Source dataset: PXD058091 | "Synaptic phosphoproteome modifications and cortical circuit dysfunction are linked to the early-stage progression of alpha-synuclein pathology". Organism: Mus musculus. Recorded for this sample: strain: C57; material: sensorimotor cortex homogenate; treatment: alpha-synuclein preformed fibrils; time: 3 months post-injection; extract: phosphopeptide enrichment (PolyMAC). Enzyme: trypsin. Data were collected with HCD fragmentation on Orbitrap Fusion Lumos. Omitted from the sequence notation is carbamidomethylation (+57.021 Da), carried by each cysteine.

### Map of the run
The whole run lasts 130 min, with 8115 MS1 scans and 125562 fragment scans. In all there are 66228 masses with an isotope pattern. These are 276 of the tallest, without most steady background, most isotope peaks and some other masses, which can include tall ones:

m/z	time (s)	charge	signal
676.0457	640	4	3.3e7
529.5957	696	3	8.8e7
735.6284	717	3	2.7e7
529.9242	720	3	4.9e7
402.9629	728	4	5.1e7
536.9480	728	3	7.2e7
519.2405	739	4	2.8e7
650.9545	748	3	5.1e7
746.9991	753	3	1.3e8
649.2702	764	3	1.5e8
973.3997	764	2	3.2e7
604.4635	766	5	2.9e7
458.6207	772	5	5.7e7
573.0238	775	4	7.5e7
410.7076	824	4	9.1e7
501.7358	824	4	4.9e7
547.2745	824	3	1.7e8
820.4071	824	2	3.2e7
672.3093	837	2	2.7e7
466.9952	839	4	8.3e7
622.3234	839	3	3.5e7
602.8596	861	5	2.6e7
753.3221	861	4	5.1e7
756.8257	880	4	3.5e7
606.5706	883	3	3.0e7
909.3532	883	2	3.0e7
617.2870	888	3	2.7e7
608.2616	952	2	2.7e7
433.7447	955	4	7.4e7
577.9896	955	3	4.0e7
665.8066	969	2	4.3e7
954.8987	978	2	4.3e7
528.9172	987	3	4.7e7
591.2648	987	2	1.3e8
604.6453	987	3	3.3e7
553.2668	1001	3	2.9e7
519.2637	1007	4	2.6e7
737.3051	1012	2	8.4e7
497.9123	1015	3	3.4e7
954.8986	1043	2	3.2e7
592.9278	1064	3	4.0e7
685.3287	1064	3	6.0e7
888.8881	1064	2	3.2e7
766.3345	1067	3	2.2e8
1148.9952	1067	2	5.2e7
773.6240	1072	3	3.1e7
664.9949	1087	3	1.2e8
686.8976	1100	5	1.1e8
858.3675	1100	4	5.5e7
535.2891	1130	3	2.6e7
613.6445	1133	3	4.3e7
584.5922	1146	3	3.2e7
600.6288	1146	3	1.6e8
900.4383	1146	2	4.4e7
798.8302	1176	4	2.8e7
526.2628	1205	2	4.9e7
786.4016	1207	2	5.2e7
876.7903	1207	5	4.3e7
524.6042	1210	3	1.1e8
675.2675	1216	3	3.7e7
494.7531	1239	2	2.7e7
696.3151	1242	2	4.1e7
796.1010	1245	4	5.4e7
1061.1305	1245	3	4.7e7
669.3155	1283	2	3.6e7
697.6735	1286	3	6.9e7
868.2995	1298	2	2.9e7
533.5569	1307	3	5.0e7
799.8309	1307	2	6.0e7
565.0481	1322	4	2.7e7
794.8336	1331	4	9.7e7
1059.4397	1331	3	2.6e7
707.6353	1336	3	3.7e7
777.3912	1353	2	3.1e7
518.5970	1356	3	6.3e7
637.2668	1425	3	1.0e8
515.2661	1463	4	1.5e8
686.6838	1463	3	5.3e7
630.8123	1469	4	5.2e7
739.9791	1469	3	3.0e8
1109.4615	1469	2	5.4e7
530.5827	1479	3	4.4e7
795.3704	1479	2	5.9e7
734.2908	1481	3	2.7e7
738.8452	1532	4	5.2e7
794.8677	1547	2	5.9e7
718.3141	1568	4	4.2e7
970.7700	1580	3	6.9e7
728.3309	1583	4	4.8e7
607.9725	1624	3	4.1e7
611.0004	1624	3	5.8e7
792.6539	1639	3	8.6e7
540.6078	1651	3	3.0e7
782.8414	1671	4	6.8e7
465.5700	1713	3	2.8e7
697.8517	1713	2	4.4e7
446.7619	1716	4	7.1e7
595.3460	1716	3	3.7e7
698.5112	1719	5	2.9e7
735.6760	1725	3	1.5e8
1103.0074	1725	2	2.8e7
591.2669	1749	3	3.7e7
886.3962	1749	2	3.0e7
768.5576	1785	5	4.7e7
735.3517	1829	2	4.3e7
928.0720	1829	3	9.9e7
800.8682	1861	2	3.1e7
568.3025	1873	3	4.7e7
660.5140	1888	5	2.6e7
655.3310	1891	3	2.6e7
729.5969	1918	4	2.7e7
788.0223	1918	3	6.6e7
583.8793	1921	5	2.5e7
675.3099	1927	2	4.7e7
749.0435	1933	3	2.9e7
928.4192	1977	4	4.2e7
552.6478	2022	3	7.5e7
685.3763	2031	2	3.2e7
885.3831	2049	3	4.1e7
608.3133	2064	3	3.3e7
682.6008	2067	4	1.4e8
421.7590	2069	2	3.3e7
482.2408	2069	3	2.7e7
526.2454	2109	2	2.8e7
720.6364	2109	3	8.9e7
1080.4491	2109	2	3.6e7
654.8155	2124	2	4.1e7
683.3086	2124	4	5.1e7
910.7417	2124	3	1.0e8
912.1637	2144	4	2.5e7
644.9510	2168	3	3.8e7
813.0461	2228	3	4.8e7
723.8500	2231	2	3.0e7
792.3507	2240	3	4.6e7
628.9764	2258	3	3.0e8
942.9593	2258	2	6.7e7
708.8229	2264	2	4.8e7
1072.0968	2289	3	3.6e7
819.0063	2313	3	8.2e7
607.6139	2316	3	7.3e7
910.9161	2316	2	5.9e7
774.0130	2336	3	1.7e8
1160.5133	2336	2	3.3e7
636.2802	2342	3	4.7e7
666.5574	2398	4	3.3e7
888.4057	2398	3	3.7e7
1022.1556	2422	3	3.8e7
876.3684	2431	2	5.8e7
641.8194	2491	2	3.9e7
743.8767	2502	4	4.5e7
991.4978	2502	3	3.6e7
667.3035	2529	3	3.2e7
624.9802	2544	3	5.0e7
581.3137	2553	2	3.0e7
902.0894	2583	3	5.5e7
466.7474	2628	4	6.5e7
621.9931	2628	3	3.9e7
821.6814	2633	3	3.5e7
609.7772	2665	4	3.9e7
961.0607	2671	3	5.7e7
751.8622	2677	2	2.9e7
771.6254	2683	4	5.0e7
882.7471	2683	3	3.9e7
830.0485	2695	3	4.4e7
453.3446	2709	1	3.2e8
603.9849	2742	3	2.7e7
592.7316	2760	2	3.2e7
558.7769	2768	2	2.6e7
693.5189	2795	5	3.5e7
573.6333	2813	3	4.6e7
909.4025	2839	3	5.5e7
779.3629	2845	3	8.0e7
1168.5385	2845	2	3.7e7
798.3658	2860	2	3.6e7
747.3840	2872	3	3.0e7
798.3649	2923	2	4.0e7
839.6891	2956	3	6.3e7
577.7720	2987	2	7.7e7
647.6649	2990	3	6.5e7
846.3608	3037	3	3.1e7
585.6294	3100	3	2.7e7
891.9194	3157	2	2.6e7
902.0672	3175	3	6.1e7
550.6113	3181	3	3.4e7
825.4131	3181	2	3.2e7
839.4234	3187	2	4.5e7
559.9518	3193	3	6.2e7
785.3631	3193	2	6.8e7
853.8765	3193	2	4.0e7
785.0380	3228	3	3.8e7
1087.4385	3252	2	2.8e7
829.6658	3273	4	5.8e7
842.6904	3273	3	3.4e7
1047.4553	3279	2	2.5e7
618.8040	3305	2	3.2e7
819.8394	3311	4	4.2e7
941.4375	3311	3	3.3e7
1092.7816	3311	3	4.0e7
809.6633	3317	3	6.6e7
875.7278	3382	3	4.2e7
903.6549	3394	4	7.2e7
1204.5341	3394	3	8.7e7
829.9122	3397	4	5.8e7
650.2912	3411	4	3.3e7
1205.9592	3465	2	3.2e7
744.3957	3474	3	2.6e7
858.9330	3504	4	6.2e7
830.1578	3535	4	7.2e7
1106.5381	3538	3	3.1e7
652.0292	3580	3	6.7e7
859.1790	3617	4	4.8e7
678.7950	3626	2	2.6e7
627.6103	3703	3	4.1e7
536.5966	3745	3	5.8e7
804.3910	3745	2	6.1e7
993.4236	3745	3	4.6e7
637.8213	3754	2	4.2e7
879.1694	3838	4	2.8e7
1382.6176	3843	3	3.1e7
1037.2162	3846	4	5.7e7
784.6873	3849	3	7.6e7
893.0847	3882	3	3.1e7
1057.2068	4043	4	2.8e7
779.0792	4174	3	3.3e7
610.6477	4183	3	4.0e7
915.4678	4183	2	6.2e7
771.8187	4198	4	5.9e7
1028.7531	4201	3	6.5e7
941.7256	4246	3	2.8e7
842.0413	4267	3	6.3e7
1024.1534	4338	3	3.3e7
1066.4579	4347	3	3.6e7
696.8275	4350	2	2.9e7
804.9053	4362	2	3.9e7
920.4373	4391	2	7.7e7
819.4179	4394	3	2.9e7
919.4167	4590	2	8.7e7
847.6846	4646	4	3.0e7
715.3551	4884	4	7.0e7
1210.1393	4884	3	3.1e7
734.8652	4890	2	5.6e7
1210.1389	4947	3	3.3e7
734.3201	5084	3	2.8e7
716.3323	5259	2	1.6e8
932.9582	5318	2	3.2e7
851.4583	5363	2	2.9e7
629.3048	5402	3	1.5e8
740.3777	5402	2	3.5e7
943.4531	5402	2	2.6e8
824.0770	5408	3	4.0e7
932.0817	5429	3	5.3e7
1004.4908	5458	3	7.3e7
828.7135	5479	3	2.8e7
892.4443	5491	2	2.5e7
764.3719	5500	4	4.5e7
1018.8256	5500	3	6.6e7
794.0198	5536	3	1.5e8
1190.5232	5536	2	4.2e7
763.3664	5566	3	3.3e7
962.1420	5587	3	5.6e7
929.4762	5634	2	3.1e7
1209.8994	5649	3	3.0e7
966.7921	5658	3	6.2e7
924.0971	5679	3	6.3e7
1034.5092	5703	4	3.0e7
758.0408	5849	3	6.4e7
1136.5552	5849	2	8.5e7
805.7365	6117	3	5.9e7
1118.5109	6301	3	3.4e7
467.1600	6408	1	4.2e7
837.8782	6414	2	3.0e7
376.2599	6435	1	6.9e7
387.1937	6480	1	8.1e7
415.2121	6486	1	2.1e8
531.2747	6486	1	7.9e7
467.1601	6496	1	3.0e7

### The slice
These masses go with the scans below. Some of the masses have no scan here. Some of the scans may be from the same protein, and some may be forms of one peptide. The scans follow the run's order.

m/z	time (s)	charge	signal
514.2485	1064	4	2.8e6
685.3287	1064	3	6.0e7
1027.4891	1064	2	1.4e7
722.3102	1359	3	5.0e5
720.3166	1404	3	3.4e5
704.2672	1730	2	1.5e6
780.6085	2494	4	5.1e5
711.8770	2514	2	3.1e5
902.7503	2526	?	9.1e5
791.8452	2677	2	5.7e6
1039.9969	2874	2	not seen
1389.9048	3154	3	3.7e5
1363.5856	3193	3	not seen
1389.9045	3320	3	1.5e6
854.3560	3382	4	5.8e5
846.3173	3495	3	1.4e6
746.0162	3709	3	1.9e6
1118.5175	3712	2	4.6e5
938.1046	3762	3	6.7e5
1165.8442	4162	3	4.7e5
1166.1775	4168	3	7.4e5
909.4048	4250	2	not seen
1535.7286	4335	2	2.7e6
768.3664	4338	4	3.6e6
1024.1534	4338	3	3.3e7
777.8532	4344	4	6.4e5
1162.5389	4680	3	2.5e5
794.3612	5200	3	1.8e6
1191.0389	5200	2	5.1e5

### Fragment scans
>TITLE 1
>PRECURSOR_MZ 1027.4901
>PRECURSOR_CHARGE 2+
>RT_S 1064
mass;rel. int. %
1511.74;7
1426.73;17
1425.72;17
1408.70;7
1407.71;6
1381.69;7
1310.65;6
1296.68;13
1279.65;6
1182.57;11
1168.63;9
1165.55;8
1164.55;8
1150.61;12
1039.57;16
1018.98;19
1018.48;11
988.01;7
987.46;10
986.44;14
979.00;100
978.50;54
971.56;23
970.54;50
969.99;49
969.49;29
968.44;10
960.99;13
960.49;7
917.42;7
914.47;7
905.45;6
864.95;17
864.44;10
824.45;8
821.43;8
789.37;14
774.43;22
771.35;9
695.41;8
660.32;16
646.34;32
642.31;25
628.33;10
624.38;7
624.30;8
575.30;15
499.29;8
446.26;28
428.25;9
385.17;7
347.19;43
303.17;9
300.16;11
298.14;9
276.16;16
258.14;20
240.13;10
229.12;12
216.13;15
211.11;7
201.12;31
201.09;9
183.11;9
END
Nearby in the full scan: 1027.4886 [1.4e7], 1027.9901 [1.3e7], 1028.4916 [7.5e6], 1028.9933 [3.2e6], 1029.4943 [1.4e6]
Putative peptide: EVSSKEEQS[+79.9663]PVKAEVAEK (almost certain)
Peak assignments: y2 (276.16); y3 (347.19); y4 (446.26); y5 (575.30); y6 (646.34); y7 (774.43); b2 (229.12); b6 (660.32); b7 (789.37); b8 (917.42); y2-H2O (258.14); y4-H2O (428.25); y6-H2O (628.33); y10-H3PO4 (1039.57); y12-H3PO4 (1296.68); y13-H3PO4 (1425.72); y16-H3PO4++ (864.44); b2-H2O (211.11); b3-H2O (298.14); b4-H2O (385.17); b6-H2O (642.31); b7-H2O (771.35); b9-H3PO4 (986.44); b11-H3PO4 (1182.57); b12-H3PO4 (1310.65); b13-H3PO4 (1381.69); b17-H3PO4++ (905.45); a2 (201.12); p-H3PO4++ (978.50); p-H2O++ (1018.48); p-NH3++ (1018.98); internal AE (201.09); internal SK (216.13); internal AEV (300.16); internal SSK (303.17); y16-H3PO4++ M+1 (864.95); p-H3PO4++ M+1 (979.00); y13-H3PO4 M+1 (1426.73)

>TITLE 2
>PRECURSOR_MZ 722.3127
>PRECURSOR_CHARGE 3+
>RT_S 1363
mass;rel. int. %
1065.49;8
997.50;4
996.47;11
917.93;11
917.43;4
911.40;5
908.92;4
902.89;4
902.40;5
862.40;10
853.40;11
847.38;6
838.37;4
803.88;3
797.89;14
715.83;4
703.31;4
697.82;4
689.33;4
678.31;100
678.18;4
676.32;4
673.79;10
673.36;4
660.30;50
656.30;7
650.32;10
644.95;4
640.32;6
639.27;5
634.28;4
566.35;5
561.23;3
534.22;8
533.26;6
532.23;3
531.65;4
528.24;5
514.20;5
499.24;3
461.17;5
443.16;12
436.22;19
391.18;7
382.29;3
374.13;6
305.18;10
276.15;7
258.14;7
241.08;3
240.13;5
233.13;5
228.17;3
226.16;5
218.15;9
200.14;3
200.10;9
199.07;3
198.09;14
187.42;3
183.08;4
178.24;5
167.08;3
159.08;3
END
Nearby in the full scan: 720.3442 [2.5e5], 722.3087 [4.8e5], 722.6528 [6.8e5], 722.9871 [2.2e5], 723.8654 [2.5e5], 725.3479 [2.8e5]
Putative peptide: no peptide assigned

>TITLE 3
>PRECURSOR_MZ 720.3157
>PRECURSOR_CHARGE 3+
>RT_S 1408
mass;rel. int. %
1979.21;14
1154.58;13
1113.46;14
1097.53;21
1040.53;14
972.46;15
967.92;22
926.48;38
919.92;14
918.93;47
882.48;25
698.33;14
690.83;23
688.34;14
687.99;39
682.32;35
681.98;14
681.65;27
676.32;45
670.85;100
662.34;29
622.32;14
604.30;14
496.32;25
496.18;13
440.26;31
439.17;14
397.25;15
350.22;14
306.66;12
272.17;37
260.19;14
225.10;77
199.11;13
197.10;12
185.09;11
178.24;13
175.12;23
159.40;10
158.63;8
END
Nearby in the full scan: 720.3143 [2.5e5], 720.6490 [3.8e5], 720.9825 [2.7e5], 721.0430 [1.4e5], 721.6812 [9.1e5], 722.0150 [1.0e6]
Putative peptide: HSPTEDDES[+79.9663]AKAEADVHLK (more likely than not); HSPT[+79.9663]EDDESAKAEADVHLK (less likely)
The doubt is over which residue is modified.
Peak assignments for the leading candidate: y2 (260.19); y3 (397.25); y4 (496.32); y8 (882.48); y17++ (967.92); b2 (225.10); y17-H3PO4++ (918.93); a2 (197.10); internal VHL (350.22); internal ES[+79.9663]AK (496.18)

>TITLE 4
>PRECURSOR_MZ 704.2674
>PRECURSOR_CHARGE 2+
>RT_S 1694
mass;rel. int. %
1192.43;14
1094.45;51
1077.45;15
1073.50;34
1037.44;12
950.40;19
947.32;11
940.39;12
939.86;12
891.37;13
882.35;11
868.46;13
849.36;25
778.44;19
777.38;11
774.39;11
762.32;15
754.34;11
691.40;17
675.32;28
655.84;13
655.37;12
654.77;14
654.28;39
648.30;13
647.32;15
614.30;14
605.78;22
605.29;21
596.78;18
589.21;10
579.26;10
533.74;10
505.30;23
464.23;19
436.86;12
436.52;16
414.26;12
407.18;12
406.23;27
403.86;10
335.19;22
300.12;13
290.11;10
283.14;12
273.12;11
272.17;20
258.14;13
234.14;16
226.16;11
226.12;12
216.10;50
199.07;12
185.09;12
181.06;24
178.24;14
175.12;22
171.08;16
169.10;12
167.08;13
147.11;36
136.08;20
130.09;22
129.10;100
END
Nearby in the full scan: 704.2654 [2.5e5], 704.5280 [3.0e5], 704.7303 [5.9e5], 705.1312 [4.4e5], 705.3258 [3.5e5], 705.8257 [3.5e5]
Putative peptide: SQGSTSNS[+79.9663]DWMK (highly likely); SQGSTS[+79.9663]NSDWMK (less likely)
The doubt is over which residue is modified.
Peak assignments for the leading candidate: y1 (147.11); y3 (464.23); y4 (579.26); y10 (1192.43); b2 (216.10); b3 (273.12); y1-H2O (129.10); y1-NH3 (130.09); y6-H3PO4 (762.32); y8-H3PO4 (950.40); y9-H3PO4 (1037.44); y10-H3PO4 (1094.45); b2-NH3 (199.07)

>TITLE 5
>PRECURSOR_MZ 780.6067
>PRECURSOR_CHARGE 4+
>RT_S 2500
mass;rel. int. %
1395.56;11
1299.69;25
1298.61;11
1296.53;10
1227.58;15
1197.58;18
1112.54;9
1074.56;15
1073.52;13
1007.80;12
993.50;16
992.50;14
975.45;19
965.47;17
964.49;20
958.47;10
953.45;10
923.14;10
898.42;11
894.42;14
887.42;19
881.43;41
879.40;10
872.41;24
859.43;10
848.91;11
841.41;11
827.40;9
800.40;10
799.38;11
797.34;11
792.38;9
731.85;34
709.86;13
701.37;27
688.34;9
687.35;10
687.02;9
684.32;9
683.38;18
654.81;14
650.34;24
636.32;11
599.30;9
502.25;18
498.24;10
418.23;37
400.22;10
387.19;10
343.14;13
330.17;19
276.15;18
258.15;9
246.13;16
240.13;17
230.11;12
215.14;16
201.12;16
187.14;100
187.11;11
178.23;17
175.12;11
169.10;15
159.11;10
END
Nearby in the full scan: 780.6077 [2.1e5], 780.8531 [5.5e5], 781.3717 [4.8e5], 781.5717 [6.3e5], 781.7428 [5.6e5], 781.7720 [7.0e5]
Putative peptide: VSAEGEARSVSPGVTQAVVEEHCAS[+79.9663]PEEK (highly likely)
Peak assignments: y2 (276.15); y4 (502.25); b2 (187.11); b3 (258.15); b4 (387.19); b9 (887.42); b11 (1073.52); b13 (1227.58); b2-H2O (169.10); b3-H2O (240.13); a2 (159.11); a9 (859.43)

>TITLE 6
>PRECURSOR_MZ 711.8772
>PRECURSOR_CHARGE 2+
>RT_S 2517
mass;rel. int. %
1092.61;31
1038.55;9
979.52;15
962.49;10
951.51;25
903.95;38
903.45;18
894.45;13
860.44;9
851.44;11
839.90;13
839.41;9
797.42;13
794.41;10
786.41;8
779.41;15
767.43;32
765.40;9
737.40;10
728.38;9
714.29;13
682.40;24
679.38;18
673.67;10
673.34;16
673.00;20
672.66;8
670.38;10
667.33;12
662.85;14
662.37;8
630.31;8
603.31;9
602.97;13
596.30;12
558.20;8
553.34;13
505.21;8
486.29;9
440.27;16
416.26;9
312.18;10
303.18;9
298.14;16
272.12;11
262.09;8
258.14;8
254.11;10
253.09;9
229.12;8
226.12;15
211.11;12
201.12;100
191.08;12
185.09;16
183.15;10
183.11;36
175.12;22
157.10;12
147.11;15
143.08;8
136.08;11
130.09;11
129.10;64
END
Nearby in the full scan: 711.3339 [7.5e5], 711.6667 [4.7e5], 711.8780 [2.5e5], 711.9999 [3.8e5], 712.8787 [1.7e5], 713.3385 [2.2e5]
Putative peptide: SPSLSPSPPSPIEK (almost certain)
Peak assignments: y1 (147.11); y4 (486.29); y6 (670.38); y7 (767.43); y9 (951.51); y10 (1038.55); b2 (185.09); b3 (272.12); y1-H2O (129.10); y1-NH3 (130.09); y2-H2O (258.14); b3-H2O (254.11); a2 (157.10)

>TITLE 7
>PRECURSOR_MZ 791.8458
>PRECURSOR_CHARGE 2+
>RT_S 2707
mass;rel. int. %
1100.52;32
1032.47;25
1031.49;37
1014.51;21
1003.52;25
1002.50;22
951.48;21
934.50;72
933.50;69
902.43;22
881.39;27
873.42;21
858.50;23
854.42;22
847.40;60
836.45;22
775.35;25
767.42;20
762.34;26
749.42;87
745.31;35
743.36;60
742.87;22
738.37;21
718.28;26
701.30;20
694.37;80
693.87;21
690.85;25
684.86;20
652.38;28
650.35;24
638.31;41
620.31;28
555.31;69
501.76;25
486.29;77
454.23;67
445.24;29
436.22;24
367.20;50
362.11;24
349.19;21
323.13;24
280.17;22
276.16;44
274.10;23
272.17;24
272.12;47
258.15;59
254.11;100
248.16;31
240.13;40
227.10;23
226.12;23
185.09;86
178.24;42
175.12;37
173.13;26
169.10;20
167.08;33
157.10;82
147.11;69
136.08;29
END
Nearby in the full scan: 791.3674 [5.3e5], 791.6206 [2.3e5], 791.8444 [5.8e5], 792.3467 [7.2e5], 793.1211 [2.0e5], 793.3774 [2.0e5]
Against scan 6, this peptide measures about 159.94 Da heavier. Recurring here: scan 6's b2, b3, y1 and y4.
Putative peptide: SPSLS[+79.9663]PSPPS[+79.9663]PIEK (highly likely)
Peak assignments: y1 (147.11); y2 (276.16); y4 (486.29); y7 (847.40); y9 (1031.49); b2 (185.09); b3 (272.12); y2-H2O (258.15); y5-H3PO4 (555.31); y7-H3PO4 (749.42); y8-H3PO4 (836.45); y9-H3PO4 (933.50); b2-H2O (167.08); b3-H2O (254.11); b4-H2O (367.20); b5-H3PO4 (454.23); b7-H3PO4 (638.31); b7-H2O (718.28); a2 (157.10); internal PPS[+79.9663] (362.11); y9-H3PO4 M+1 (934.50)

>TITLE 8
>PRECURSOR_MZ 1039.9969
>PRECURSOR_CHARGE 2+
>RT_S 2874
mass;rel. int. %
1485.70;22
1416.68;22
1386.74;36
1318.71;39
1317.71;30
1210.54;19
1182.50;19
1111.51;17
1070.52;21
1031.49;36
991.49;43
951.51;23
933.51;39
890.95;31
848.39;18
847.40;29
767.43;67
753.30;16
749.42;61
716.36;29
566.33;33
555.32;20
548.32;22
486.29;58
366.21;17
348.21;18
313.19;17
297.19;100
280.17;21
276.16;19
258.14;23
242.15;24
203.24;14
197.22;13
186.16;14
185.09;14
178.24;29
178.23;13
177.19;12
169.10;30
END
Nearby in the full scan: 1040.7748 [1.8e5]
Compared with scan 7, this peptide measures about 496.30 Da heavier. The peaks in common include scan 7's y2, y4, y7 and y9.
Putative peptide: LSPAKS[+79.9663]PSLSPSPPS[+79.9663]PIEK (highly likely)
Peak assignments: y2 (276.16); y4 (486.29); y7 (847.40); y9 (1031.49); b8 (848.39); y2-H2O (258.14); y7-H3PO4 (749.42); y9-H3PO4 (933.51); y13-H3PO4 (1317.71); y17-H3PO4++ (890.95); b3-H2O (280.17); b6-H3PO4 (566.33); internal PAK (297.19); y13-H3PO4 M+1 (1318.71)

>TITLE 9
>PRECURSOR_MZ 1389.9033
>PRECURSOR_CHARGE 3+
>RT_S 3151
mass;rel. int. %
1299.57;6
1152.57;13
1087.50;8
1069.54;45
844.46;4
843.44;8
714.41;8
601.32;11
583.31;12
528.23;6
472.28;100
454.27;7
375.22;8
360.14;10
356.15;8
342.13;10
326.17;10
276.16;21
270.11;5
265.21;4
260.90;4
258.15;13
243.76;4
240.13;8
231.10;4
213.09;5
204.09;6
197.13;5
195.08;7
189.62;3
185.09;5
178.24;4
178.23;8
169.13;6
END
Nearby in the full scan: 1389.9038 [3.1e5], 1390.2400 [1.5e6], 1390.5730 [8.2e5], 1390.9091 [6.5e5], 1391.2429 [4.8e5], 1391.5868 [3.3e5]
Putative peptide: ETEVSKGSAES[+79.9663]PDEGITTTEGEGECEQT[+79.9663]PEELEPVEK (about even); ETEVS[+79.9663]KGSAESPDEGITTTEGEGECEQT[+79.9663]PEELEPVEK (less likely); ETEVSKGS[+79.9663]AESPDEGITTTEGEGECEQT[+79.9663]PEELEPVEK (less likely)
The doubt is over which residue is modified.
Peak assignments for the leading candidate: y2 (276.16); y3 (375.22); y4 (472.28); y5 (601.32); y6 (714.41); y7 (843.44); y9 (1069.54); b2 (231.10); b3 (360.14); y2-H2O (258.15); y4-H2O (454.27); y5-H2O (583.31); y10-H3PO4 (1152.57); b2-H2O (213.09); b3-H2O (342.13); b5-H2O (528.23); b11-H3PO4 (1087.50); b13-H3PO4 (1299.57); internal PV-CO (169.13); internal PV (197.13); internal EPV (326.17); internal PEE (356.15)

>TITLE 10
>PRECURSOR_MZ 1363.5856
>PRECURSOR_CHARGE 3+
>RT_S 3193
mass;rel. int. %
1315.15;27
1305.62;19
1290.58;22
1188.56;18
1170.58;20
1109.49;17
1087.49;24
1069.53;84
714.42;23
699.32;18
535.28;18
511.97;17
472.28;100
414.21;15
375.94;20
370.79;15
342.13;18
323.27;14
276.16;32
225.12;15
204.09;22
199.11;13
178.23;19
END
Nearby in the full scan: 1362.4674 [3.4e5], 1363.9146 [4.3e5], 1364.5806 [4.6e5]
Putative peptide: ETEVSKGSAES[+79.9663]PDEGITTTEGEGECEQTPEELEPVEK as its M+1 isotope (less likely); ETEVSKGS[+79.9663]AESPDEGITTTEGEGECEQTPEELEPVEK as its M+1 isotope (less likely); ETEVS[+79.9663]KGSAESPDEGITTTEGEGECEQTPEELEPVEK as its M+1 isotope (less likely)
The doubt is over which residue is modified.
Peak assignments for the leading candidate: y2 (276.16); y4 (472.28); y9 (1069.53); y9++ (535.28); y10 (1170.58); b3-H2O (342.13); b11-H3PO4 (1087.49); internal TP (199.11)

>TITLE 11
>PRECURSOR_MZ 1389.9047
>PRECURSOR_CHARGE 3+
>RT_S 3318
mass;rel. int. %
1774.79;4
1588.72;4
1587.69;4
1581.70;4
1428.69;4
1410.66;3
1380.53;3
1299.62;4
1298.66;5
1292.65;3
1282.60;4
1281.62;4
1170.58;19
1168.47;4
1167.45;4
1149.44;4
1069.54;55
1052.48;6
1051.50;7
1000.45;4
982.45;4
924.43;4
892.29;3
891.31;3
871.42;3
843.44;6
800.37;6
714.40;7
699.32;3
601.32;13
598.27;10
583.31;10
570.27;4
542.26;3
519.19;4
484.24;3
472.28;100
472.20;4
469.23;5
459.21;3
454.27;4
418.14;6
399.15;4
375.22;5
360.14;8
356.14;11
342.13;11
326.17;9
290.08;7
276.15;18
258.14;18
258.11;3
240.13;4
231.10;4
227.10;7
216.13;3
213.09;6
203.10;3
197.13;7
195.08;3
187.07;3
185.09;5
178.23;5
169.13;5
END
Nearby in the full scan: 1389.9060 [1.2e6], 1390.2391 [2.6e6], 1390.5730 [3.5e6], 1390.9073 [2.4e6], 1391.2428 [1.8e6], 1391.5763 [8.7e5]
Putative peptide: ETEVS[+79.9663]KGSAES[+79.9663]PDEGITTTEGEGECEQTPEELEPVEK (less likely); ETEVSKGS[+79.9663]AES[+79.9663]PDEGITTTEGEGECEQTPEELEPVEK (less likely)
The doubt is over which residue is modified.
Peak assignments for the leading candidate: y2 (276.15); y3 (375.22); y4 (472.28); y5 (601.32); y6 (714.40); y7 (843.44); y9 (1069.54); y10 (1170.58); y11 (1298.66); b2 (231.10); b3 (360.14); b4 (459.21); y2-H2O (258.14); y4-H2O (454.27); y5-H2O (583.31); y11-NH3 (1281.62); y12-NH3 (1410.66); b2-H2O (213.09); b3-H2O (342.13); b8-H3PO4 (800.37); b9-H3PO4 (871.42); b10-H3PO4 (1000.45); b11-H3PO4 (1167.45); a2 (203.10); internal PV-CO (169.13); internal EG (187.07); internal PV (197.13); internal PE (227.10); internal EC (290.08); internal EPV (326.17); internal PEE (356.14); internal PDEG (399.15); internal CEQ (418.14); internal PEEL (469.23); internal CEQT (519.19); internal PEELE (598.27)

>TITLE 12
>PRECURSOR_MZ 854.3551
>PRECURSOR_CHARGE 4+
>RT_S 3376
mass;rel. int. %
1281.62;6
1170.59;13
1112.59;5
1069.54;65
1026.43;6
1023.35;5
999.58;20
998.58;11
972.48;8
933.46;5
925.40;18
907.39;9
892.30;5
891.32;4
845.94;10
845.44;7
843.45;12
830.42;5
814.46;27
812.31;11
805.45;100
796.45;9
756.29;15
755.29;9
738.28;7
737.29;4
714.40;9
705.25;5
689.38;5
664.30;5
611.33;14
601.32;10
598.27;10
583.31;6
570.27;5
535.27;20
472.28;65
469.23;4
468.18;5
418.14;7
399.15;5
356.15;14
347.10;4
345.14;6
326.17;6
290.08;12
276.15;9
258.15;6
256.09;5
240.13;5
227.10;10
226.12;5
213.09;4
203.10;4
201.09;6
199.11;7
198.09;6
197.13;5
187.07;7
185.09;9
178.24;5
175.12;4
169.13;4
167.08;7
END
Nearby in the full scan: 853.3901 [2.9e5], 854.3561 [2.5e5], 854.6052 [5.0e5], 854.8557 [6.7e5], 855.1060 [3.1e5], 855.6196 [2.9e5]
Putative peptide: GSAES[+79.9663]PDEGITTTEGEGECEQTPEELEPVEK (highly likely)
Peak assignments: y2 (276.15); y4 (472.28); y5 (601.32); y6 (714.40); y7 (843.45); y8 (972.48); y9 (1069.54); y9++ (535.27); y10 (1170.59); b4 (345.14); y2-H2O (258.15); y5-H2O (583.31); y11-NH3 (1281.62); b3-H2O (198.09); b8-H3PO4 (755.29); b9-H3PO4 (812.31); b10-H3PO4 (925.40); b11-H3PO4 (1026.43); internal PV-CO (169.13); internal PD-CO (185.09); internal EG (187.07); internal PV (197.13); internal TP (199.11); internal AE (201.09); internal TT (203.10); internal PD (213.09); internal PE (227.10); internal EC (290.08); internal EPV (326.17); internal GEC (347.10); internal PEE (356.15); internal PDEG (399.15); internal CEQ (418.14); internal PEEL (469.23); internal PEELE (598.27)

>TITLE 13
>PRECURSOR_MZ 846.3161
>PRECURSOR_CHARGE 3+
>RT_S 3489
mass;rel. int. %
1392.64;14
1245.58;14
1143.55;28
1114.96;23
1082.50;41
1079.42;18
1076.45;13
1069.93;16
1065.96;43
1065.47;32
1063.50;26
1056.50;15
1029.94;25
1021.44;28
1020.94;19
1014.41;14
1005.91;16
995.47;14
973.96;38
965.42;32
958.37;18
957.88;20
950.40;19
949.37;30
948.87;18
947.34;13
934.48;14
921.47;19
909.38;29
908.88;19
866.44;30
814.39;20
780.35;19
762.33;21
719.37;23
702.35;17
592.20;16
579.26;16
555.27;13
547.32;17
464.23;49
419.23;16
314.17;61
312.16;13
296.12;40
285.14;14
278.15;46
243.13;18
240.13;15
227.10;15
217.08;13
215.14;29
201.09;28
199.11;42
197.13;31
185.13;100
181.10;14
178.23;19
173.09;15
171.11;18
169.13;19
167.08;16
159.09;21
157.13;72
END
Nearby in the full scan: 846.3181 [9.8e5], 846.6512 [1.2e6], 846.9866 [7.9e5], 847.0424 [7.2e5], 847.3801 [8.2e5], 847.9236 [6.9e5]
Putative peptide: IAELEEERS[+79.9663]QGS[+79.9663]TSNS[+79.9663]DWMK (about even); IAELEEERS[+79.9663]QGS[+79.9663]TS[+79.9663]NSDWMK (less likely)
The doubt is over which residue is modified.
Peak assignments for the leading candidate: y2 (278.15); y3 (464.23); y4 (579.26); y7 (947.34); b2 (185.13); b3 (314.17); b7 (814.39); y6-H3PO4 (762.33); y8-H3PO4 (950.40); a2 (157.13); Imm-W (159.09)

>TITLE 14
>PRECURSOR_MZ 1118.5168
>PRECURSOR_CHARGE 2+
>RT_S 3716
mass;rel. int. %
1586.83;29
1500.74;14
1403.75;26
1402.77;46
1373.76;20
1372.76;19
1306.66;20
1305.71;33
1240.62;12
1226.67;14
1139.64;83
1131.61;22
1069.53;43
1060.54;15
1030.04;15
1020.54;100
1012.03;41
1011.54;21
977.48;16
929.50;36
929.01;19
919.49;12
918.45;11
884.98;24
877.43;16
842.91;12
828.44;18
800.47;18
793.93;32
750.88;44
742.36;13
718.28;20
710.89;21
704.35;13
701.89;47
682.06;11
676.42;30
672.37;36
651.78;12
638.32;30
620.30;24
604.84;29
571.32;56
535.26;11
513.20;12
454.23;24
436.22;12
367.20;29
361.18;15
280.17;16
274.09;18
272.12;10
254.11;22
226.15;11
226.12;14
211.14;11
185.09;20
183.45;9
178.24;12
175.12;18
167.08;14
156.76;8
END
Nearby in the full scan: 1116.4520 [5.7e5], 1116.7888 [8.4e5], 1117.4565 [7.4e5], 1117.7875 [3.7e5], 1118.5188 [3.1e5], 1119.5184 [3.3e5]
Relative to scan 7, this peptide measures about 653.34 Da heavier. Recurring here: that scan's b2 and b3. Shifted by that mass: that scan's y1 to 800.47 (y7 here), y2 to 929.50 (y8 here), y4 to 1139.64 (y10 here), y7 to 1500.74 (y13 here).
Putative peptide: SPSLS[+79.9663]PSPPS[+79.9663]PIEKTPLGER (almost certain)
Peak assignments: y1 (175.12); y3 (361.18); y5 (571.32); y6 (672.37); y7 (800.47); y8 (929.50); y10 (1139.64); y13 (1500.74); y13++ (750.88); y15++ (842.91); b2 (185.09); b3 (272.12); y11-H3PO4++ (604.84); y12-H3PO4 (1305.71); y13-H3PO4 (1402.77); y13-H3PO4++ (701.89); y13-NH3++ (742.36); y15-H3PO4 (1586.83); y15-H3PO4++ (793.93); y16-H3PO4++ (877.43); y18-H3PO4++ (977.48); b2-H2O (167.08); b3-H2O (254.11); b4-H2O (367.20); b5-H3PO4 (454.23); b7-H3PO4 (638.32); b7-H2O (718.28); p-H3PO4++ (1069.53); internal PI (211.14)

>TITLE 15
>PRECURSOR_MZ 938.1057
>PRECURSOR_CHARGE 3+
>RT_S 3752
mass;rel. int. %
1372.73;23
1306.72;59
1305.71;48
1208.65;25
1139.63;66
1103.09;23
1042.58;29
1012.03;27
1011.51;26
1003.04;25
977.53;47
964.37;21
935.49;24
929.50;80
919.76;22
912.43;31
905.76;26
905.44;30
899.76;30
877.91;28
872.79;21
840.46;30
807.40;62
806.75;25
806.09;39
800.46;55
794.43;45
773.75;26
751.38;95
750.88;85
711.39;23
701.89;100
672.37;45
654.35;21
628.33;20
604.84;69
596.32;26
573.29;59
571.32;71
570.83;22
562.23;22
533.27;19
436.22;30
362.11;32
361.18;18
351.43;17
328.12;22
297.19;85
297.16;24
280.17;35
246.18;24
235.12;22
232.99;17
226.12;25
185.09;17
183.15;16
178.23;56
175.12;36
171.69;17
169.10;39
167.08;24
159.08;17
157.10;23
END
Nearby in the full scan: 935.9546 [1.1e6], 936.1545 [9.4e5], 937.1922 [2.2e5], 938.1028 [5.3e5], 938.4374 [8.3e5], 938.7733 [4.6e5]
Putative peptide: LSPAKS[+79.9663]PSLS[+79.9663]PSPPS[+79.9663]PIEKTPLGER (less likely); LSPAKS[+79.9663]PSLSPS[+79.9663]PPS[+79.9663]PIEKTPLGER (less likely); LS[+79.9663]PAKS[+79.9663]PSLSPSPPS[+79.9663]PIEKTPLGER (less likely); LS[+79.9663]PAKSPSLS[+79.9663]PSPPS[+79.9663]PIEKTPLGER (less likely)
The doubt is over which residue is modified.
Peak assignments for the leading candidate: y1 (175.12); y3 (361.18); y5 (571.32); y6 (672.37); y7 (800.46); y8 (929.50); y9 (1042.58); y10 (1139.63); y13++ (750.88); y6-H2O (654.35); y11-H3PO4 (1208.65); y11-H3PO4++ (604.84); y12-H3PO4 (1305.71); y13-H3PO4++ (701.89); b3-H2O (280.17); p-H3PO4+++ (905.44); internal PAK (297.19); internal PPS[+79.9663] (362.11); internal PSLS[+79.9663]P (562.23); y13++ M+1 (751.38); y12-H3PO4 M+1 (1306.72)

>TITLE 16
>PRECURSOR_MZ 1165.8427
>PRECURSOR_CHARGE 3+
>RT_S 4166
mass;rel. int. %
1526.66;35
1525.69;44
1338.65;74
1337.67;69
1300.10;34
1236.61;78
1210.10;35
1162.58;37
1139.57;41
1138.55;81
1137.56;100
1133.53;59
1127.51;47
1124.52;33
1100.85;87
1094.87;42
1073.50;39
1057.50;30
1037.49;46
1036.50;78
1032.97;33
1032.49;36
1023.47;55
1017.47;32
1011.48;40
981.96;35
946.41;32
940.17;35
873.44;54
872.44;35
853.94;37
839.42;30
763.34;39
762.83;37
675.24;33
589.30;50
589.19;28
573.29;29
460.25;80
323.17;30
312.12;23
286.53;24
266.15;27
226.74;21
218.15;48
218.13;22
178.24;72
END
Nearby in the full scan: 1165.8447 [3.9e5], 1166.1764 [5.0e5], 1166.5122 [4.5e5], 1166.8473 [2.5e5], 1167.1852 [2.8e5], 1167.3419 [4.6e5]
Putative peptide: YSGHDDLIRS[+79.9663]DVS[+79.9663]DISTHTVTYGNIEGNAAK (less likely); YSGHDDLIRS[+79.9663]DVSDIS[+79.9663]THTVTYGNIEGNAAK (less likely); YSGHDDLIRSDVS[+79.9663]DIS[+79.9663]THTVTYGNIEGNAAK (less likely)
The doubt is over which residue is modified.
Peak assignments for the leading candidate: y2 (218.15); y5 (460.25); y6 (589.30); y9 (873.44); y10 (1036.50); y11 (1137.56); y12 (1236.61); y13 (1337.67); b6 (675.24); b9 (1057.50); y21-H2O++ (1127.51)

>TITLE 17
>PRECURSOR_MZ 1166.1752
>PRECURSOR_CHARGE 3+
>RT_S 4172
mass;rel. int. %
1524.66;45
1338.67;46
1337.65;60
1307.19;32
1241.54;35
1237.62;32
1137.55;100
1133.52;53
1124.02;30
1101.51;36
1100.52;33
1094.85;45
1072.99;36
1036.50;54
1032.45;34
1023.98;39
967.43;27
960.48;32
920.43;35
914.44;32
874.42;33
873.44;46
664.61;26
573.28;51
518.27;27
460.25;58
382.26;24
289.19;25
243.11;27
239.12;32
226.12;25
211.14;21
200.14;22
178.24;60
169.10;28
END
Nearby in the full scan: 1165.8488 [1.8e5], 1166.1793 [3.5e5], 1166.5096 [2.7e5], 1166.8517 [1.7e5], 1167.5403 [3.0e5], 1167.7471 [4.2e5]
Putative peptide: YS[+79.9663]GHDDLIRSDVS[+79.9663]DISTHTVTYGNIEGNAAK as its M+1 isotope (less likely); YSGHDDLIRS[+79.9663]DVS[+79.9663]DISTHTVTYGNIEGNAAK as its M+1 isotope (less likely); YS[+79.9663]GHDDLIRSDVSDIS[+79.9663]THTVTYGNIEGNAAK as its M+1 isotope (less likely); YSGHDDLIRS[+79.9663]DVSDIS[+79.9663]THTVTYGNIEGNAAK as its M+1 isotope (less likely)
The doubt is over which residue is modified.
Peak assignments for the leading candidate: y3 (289.19); y5 (460.25); y9 (873.44); y10 (1036.50); y11 (1137.55); y13 (1337.65); y2-H2O (200.14); b11-H3PO4 (1241.54); internal GNA (243.11)

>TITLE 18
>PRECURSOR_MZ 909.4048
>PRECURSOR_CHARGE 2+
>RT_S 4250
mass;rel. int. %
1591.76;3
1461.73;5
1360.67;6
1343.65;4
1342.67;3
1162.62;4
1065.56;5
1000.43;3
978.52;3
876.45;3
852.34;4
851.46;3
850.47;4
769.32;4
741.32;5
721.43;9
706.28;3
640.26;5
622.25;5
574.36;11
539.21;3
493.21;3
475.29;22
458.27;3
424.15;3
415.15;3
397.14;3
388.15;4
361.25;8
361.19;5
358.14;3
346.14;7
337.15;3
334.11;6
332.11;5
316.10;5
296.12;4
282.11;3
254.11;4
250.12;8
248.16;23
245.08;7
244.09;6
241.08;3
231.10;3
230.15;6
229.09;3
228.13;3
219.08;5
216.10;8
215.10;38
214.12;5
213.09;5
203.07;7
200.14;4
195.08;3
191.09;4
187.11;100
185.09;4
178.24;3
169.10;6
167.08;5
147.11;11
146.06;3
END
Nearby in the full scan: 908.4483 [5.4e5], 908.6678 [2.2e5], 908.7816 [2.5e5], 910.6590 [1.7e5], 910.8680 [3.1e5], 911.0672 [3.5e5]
Putative peptide: EETES[+79.9663]PSQEFVNITK (highly likely)
Peak assignments: y1 (147.11); y2 (248.16); y3 (361.25); y4 (475.29); y5 (574.36); y6 (721.43); y7 (850.47); y8 (978.52); y9 (1065.56); y10 (1162.62); y2-H2O (230.15); y4-NH3 (458.27); y12-H3PO4 (1360.67); y13-H3PO4 (1461.73); b2-H2O (241.08); a2 (231.10); internal FVN (361.19)

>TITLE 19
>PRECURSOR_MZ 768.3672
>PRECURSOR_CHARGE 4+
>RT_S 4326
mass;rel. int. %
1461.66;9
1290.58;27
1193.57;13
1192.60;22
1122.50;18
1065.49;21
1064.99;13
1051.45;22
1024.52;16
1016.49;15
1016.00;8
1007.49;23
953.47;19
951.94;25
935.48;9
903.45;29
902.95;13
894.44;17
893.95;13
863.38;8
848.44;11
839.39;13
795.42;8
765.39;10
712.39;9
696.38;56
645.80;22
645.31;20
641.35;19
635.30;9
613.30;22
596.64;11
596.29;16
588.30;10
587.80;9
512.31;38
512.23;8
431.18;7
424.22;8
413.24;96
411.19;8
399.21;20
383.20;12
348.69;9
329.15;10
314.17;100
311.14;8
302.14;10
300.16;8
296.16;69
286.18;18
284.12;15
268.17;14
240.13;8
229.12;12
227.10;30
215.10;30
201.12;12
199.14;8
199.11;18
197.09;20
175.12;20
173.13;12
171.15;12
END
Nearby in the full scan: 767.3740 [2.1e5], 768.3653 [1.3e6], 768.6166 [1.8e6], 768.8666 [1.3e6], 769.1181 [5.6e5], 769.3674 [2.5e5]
Putative peptide: [+42.0106]-ATVVVEATEPEPSGSIGNPAASTS[+79.9663]PSLSHR (almost certain)
Peak assignments: y1 (175.12); y3 (399.21); y6 (696.38); y6++ (348.69); y7 (863.38); y9 (1051.45); y10 (1122.50); y12 (1290.58); y12++ (645.80); y14 (1461.66); y19++ (951.94); y21++ (1064.99); b2 (215.10); b3 (314.17); b4 (413.24); b5 (512.31); b6 (641.35); b7 (712.39); y7-H3PO4 (765.39); y7-H3PO4++ (383.20); y9-H3PO4 (953.47); y10-H3PO4 (1024.52); y12-H3PO4 (1192.60); y19-H3PO4++ (902.95); y21-H3PO4++ (1016.00); b2-H2O (197.09); b3-H2O (296.16); b8-H2O (795.42); a3 (286.18); internal VV-CO (171.15); internal TV-CO (173.13); internal EP-CO (199.11); internal VV (199.14); internal TV (201.12); internal EP (227.10); internal VE (229.12); internal PAA (240.13); internal EAT-H2O (284.12); internal VEA (300.16); internal EAT (302.14); internal PSGS (329.15); internal EATE (431.18); y21++ M+1 (1065.49)

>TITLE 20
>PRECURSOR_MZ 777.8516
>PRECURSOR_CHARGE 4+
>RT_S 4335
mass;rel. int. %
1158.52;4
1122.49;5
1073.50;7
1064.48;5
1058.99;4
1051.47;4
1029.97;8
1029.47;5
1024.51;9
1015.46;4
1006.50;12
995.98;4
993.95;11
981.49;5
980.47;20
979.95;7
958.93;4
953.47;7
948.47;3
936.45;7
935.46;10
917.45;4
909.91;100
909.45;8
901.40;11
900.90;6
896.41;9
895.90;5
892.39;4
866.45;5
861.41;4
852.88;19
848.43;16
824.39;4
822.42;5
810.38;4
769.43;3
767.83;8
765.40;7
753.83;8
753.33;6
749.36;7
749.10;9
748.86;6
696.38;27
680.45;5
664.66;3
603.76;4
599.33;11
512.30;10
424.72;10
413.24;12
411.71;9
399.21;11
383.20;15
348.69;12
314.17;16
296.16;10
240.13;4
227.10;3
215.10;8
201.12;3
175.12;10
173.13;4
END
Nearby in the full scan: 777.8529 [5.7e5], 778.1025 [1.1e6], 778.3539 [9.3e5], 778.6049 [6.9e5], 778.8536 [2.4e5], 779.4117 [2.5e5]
Putative peptide: AT[+79.9663]VVVEATEPEPSGSIGNPAASTS[+79.9663]PSLSHR (about even); ATVVVEAT[+79.9663]EPEPSGSIGNPAASTS[+79.9663]PSLSHR (less likely); ATVVVEATEPEPSGS[+79.9663]IGNPAASTS[+79.9663]PSLSHR (less likely); ATVVVEATEPEPS[+79.9663]GSIGNPAASTS[+79.9663]PSLSHR (less likely)
The doubt is over which residue is modified.
Peak assignments for the leading candidate: y1 (175.12); y3 (399.21); y4 (512.30); y5 (599.33); y6 (696.38); y6++ (348.69); y10 (1122.49); y7-H3PO4 (765.40); y7-H3PO4++ (383.20); y8-H3PO4 (866.45); y9-H3PO4 (953.47); y10-H3PO4 (1024.51); internal PAA (240.13)

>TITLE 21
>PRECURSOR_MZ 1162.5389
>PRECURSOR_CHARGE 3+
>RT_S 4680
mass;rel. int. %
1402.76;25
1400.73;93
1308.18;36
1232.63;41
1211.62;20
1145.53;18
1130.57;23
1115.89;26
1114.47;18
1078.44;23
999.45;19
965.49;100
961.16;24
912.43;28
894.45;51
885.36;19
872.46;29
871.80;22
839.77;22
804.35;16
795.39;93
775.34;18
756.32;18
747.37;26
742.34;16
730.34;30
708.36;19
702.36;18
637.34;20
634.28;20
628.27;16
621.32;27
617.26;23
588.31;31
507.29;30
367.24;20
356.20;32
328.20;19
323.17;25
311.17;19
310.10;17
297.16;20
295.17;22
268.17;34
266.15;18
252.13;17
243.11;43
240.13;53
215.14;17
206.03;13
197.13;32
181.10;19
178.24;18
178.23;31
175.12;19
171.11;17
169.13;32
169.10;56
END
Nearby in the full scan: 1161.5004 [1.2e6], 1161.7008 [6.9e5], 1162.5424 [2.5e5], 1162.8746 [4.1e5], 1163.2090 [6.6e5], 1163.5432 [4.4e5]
Putative peptide: AGNLYDISEDNS[+79.9663]LQELDQPAAPVAVSSNASTTK (about even); AGNLYDIS[+79.9663]EDNSLQELDQPAAPVAVSSNASTTK (less likely)
The doubt is over which residue is modified.
Peak assignments for the leading candidate: y5 (507.29); y6 (621.32); y6++ (311.17); y7 (708.36); y8 (795.39); y9 (894.45); y10 (965.49); y13 (1232.63); y15 (1400.73); b3 (243.11); b4 (356.20); b6 (634.28); b7 (747.37); b6-NH3 (617.26); b7-NH3 (730.34); a4 (328.20); internal PAA (240.13); internal APV (268.17); internal QPA (297.16); internal PVAV (367.24)

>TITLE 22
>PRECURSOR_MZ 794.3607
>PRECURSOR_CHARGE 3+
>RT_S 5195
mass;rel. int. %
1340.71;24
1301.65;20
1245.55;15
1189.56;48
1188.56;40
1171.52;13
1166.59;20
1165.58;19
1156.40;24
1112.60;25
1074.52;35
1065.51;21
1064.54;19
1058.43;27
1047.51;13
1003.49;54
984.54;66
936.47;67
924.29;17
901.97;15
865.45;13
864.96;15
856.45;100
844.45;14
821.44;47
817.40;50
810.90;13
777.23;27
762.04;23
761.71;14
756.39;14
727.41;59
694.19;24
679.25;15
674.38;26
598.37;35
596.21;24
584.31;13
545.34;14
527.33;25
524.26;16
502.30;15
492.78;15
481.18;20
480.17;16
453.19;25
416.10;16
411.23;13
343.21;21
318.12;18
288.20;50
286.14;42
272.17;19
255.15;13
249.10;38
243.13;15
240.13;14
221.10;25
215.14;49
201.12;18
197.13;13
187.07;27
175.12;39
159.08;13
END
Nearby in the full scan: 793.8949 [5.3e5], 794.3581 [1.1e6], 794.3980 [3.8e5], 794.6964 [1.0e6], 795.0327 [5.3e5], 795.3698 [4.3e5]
Putative peptide: [-17.0265]-QHS[+79.9663]YDTFVDLQKEEAALAPR (highly likely)
Peak assignments: y1 (175.12); y2 (272.17); y3 (343.21); y5 (527.33); y6 (598.37); y7 (727.41); y8 (856.45); y9 (984.54); y9++ (492.78); y10 (1112.60); y12 (1340.71); y15++ (844.45); y16++ (901.97); b2 (249.10); b3 (416.10); b5 (694.19); b9 (1156.40); y2-NH3 (255.15); b3-H3PO4 (318.12); b4-H3PO4 (481.18); b5-H3PO4 (596.21); b6-H2O (777.23); b7-H2O (924.29); b9-H3PO4 (1058.43); a2 (221.10); p-H3PO4+++ (761.71); p-H3PO4+++ M+1 (762.04)

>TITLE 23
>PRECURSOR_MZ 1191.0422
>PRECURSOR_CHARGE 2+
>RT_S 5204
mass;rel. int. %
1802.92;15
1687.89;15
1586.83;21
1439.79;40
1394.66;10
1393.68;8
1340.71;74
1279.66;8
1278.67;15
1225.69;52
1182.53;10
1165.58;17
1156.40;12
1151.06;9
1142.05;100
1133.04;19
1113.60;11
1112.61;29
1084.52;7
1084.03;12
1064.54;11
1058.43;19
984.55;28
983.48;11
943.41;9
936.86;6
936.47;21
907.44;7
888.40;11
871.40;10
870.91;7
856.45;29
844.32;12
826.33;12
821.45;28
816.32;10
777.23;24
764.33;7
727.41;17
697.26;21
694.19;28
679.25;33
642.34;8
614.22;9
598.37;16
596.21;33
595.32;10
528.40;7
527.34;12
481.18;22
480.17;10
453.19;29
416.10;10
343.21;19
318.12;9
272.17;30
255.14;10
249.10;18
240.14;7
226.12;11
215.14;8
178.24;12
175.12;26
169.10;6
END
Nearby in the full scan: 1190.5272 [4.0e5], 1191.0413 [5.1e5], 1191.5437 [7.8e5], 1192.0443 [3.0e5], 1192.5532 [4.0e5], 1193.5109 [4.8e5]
The same neutral mass as scan 22, at another charge and at about the same time. The peaks in common include that scan's y3, y5, y6, y7, y8, y9, y10 and y12.
Putative peptide: [-17.0265]-QHS[+79.9663]YDTFVDLQKEEAALAPR (almost certain)
Peak assignments: y1 (175.12); y2 (272.17); y3 (343.21); y5 (527.34); y6 (598.37); y7 (727.41); y8 (856.45); y9 (984.55); y10 (1112.61); y11 (1225.69); y12 (1340.71); y13 (1439.79); y14 (1586.83); y15 (1687.89); y16 (1802.92); b2 (249.10); b3 (416.10); b5 (694.19); b9 (1156.40); y2-NH3 (255.14); b3-H3PO4 (318.12); b4-H3PO4 (481.18); b5-H3PO4 (596.21); b6-H3PO4 (697.26); b6-H2O (777.23); b7-H3PO4 (844.32); b8-H3PO4 (943.41); b9-H3PO4 (1058.43); p-H3PO4++ (1142.05); p-NH3++ (1182.53); internal AP (169.10)

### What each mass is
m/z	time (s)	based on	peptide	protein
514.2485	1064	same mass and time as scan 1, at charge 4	EVSSKEEQS[+79.9663]PVKAEVAEK	Map1b
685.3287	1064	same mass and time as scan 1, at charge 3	EVSSKEEQS[+79.9663]PVKAEVAEK	Map1b
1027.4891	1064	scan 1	EVSSKEEQS[+79.9663]PVKAEVAEK	Map1b
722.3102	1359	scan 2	unknown	-
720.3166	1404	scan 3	HSPTEDDES[+79.9663]AKAEADVHLK (site uncertain)	Map1b
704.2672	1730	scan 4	SQGSTSNS[+79.9663]DWMK (site uncertain)	Map1b
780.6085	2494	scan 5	VSAEGEARSVSPGVTQAVVEEHCAS[+79.9663]PEEK	Map1b
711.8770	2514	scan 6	SPSLSPSPPSPIEK	Map1b
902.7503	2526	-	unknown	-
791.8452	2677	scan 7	SPSLS[+79.9663]PSPPS[+79.9663]PIEK	Map1b
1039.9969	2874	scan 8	LSPAKS[+79.9663]PSLSPSPPS[+79.9663]PIEK	Map1b
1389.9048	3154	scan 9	ETEVSKGSAES[+79.9663]PDEGITTTEGEGECEQT[+79.9663]PEELEPVEK (only a guess)	Map1b, if the peptide is right
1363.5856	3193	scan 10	ETEVSKGSAES[+79.9663]PDEGITTTEGEGECEQTPEELEPVEK as its M+1 isotope (only a guess)	Map1b, if the peptide is right
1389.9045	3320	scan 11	ETEVS[+79.9663]KGSAES[+79.9663]PDEGITTTEGEGECEQTPEELEPVEK (only a guess)	Map1b, if the peptide is right
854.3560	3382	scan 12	GSAES[+79.9663]PDEGITTTEGEGECEQTPEELEPVEK	Map1b
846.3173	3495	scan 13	IAELEEERS[+79.9663]QGS[+79.9663]TSNS[+79.9663]DWMK (uncertain)	Map1b, if the peptide is right
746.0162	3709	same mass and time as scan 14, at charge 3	SPSLS[+79.9663]PSPPS[+79.9663]PIEKTPLGER	Map1b
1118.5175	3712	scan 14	SPSLS[+79.9663]PSPPS[+79.9663]PIEKTPLGER	Map1b
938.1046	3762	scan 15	LSPAKS[+79.9663]PSLS[+79.9663]PSPPS[+79.9663]PIEKTPLGER (only a guess)	Map1b, if the peptide is right
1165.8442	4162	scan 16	YSGHDDLIRS[+79.9663]DVS[+79.9663]DISTHTVTYGNIEGNAAK (only a guess)	Grin2b, if the peptide is right
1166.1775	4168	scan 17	YS[+79.9663]GHDDLIRSDVS[+79.9663]DISTHTVTYGNIEGNAAK as its M+1 isotope (only a guess)	Grin2b, if the peptide is right
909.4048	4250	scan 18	EETES[+79.9663]PSQEFVNITK	Map1b
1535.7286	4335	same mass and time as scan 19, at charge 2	[+42.0106]-ATVVVEATEPEPSGSIGNPAASTS[+79.9663]PSLSHR	Map1b
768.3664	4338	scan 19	[+42.0106]-ATVVVEATEPEPSGSIGNPAASTS[+79.9663]PSLSHR	Map1b
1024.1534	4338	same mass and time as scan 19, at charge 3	[+42.0106]-ATVVVEATEPEPSGSIGNPAASTS[+79.9663]PSLSHR	Map1b
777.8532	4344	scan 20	AT[+79.9663]VVVEATEPEPSGSIGNPAASTS[+79.9663]PSLSHR (site uncertain)	Map1b
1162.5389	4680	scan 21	AGNLYDISEDNS[+79.9663]LQELDQPAAPVAVSSNASTTK (site uncertain)	Grin2b
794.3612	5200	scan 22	[-17.0265]-QHS[+79.9663]YDTFVDLQKEEAALAPR	Grin2b
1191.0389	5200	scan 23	[-17.0265]-QHS[+79.9663]YDTFVDLQKEEAALAPR	Grin2b

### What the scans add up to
- Scans 1, 3, 4, 5, 6, 7, 8, 12, 14, 18, 19 and 20: 10 peptides of Microtubule-associated protein 1B (Map1b, P14873). These scans cover residues 2-31, 336-347, 606-623, 884-914, 966-984, 1147-1161, 1246-1270 and 1283-1311 of its 2464 residues. Scans 9, 10, 11, 13 and 15 may belong here too.
- Scans 21, 22 and 23: 2 peptides of Glutamate receptor ionotropic, NMDA 2B (Grin2b, Q01097). These scans cover residues 1248-1280 and 1301-1320 of its 1482 residues. Scans 16 and 17 may belong here too.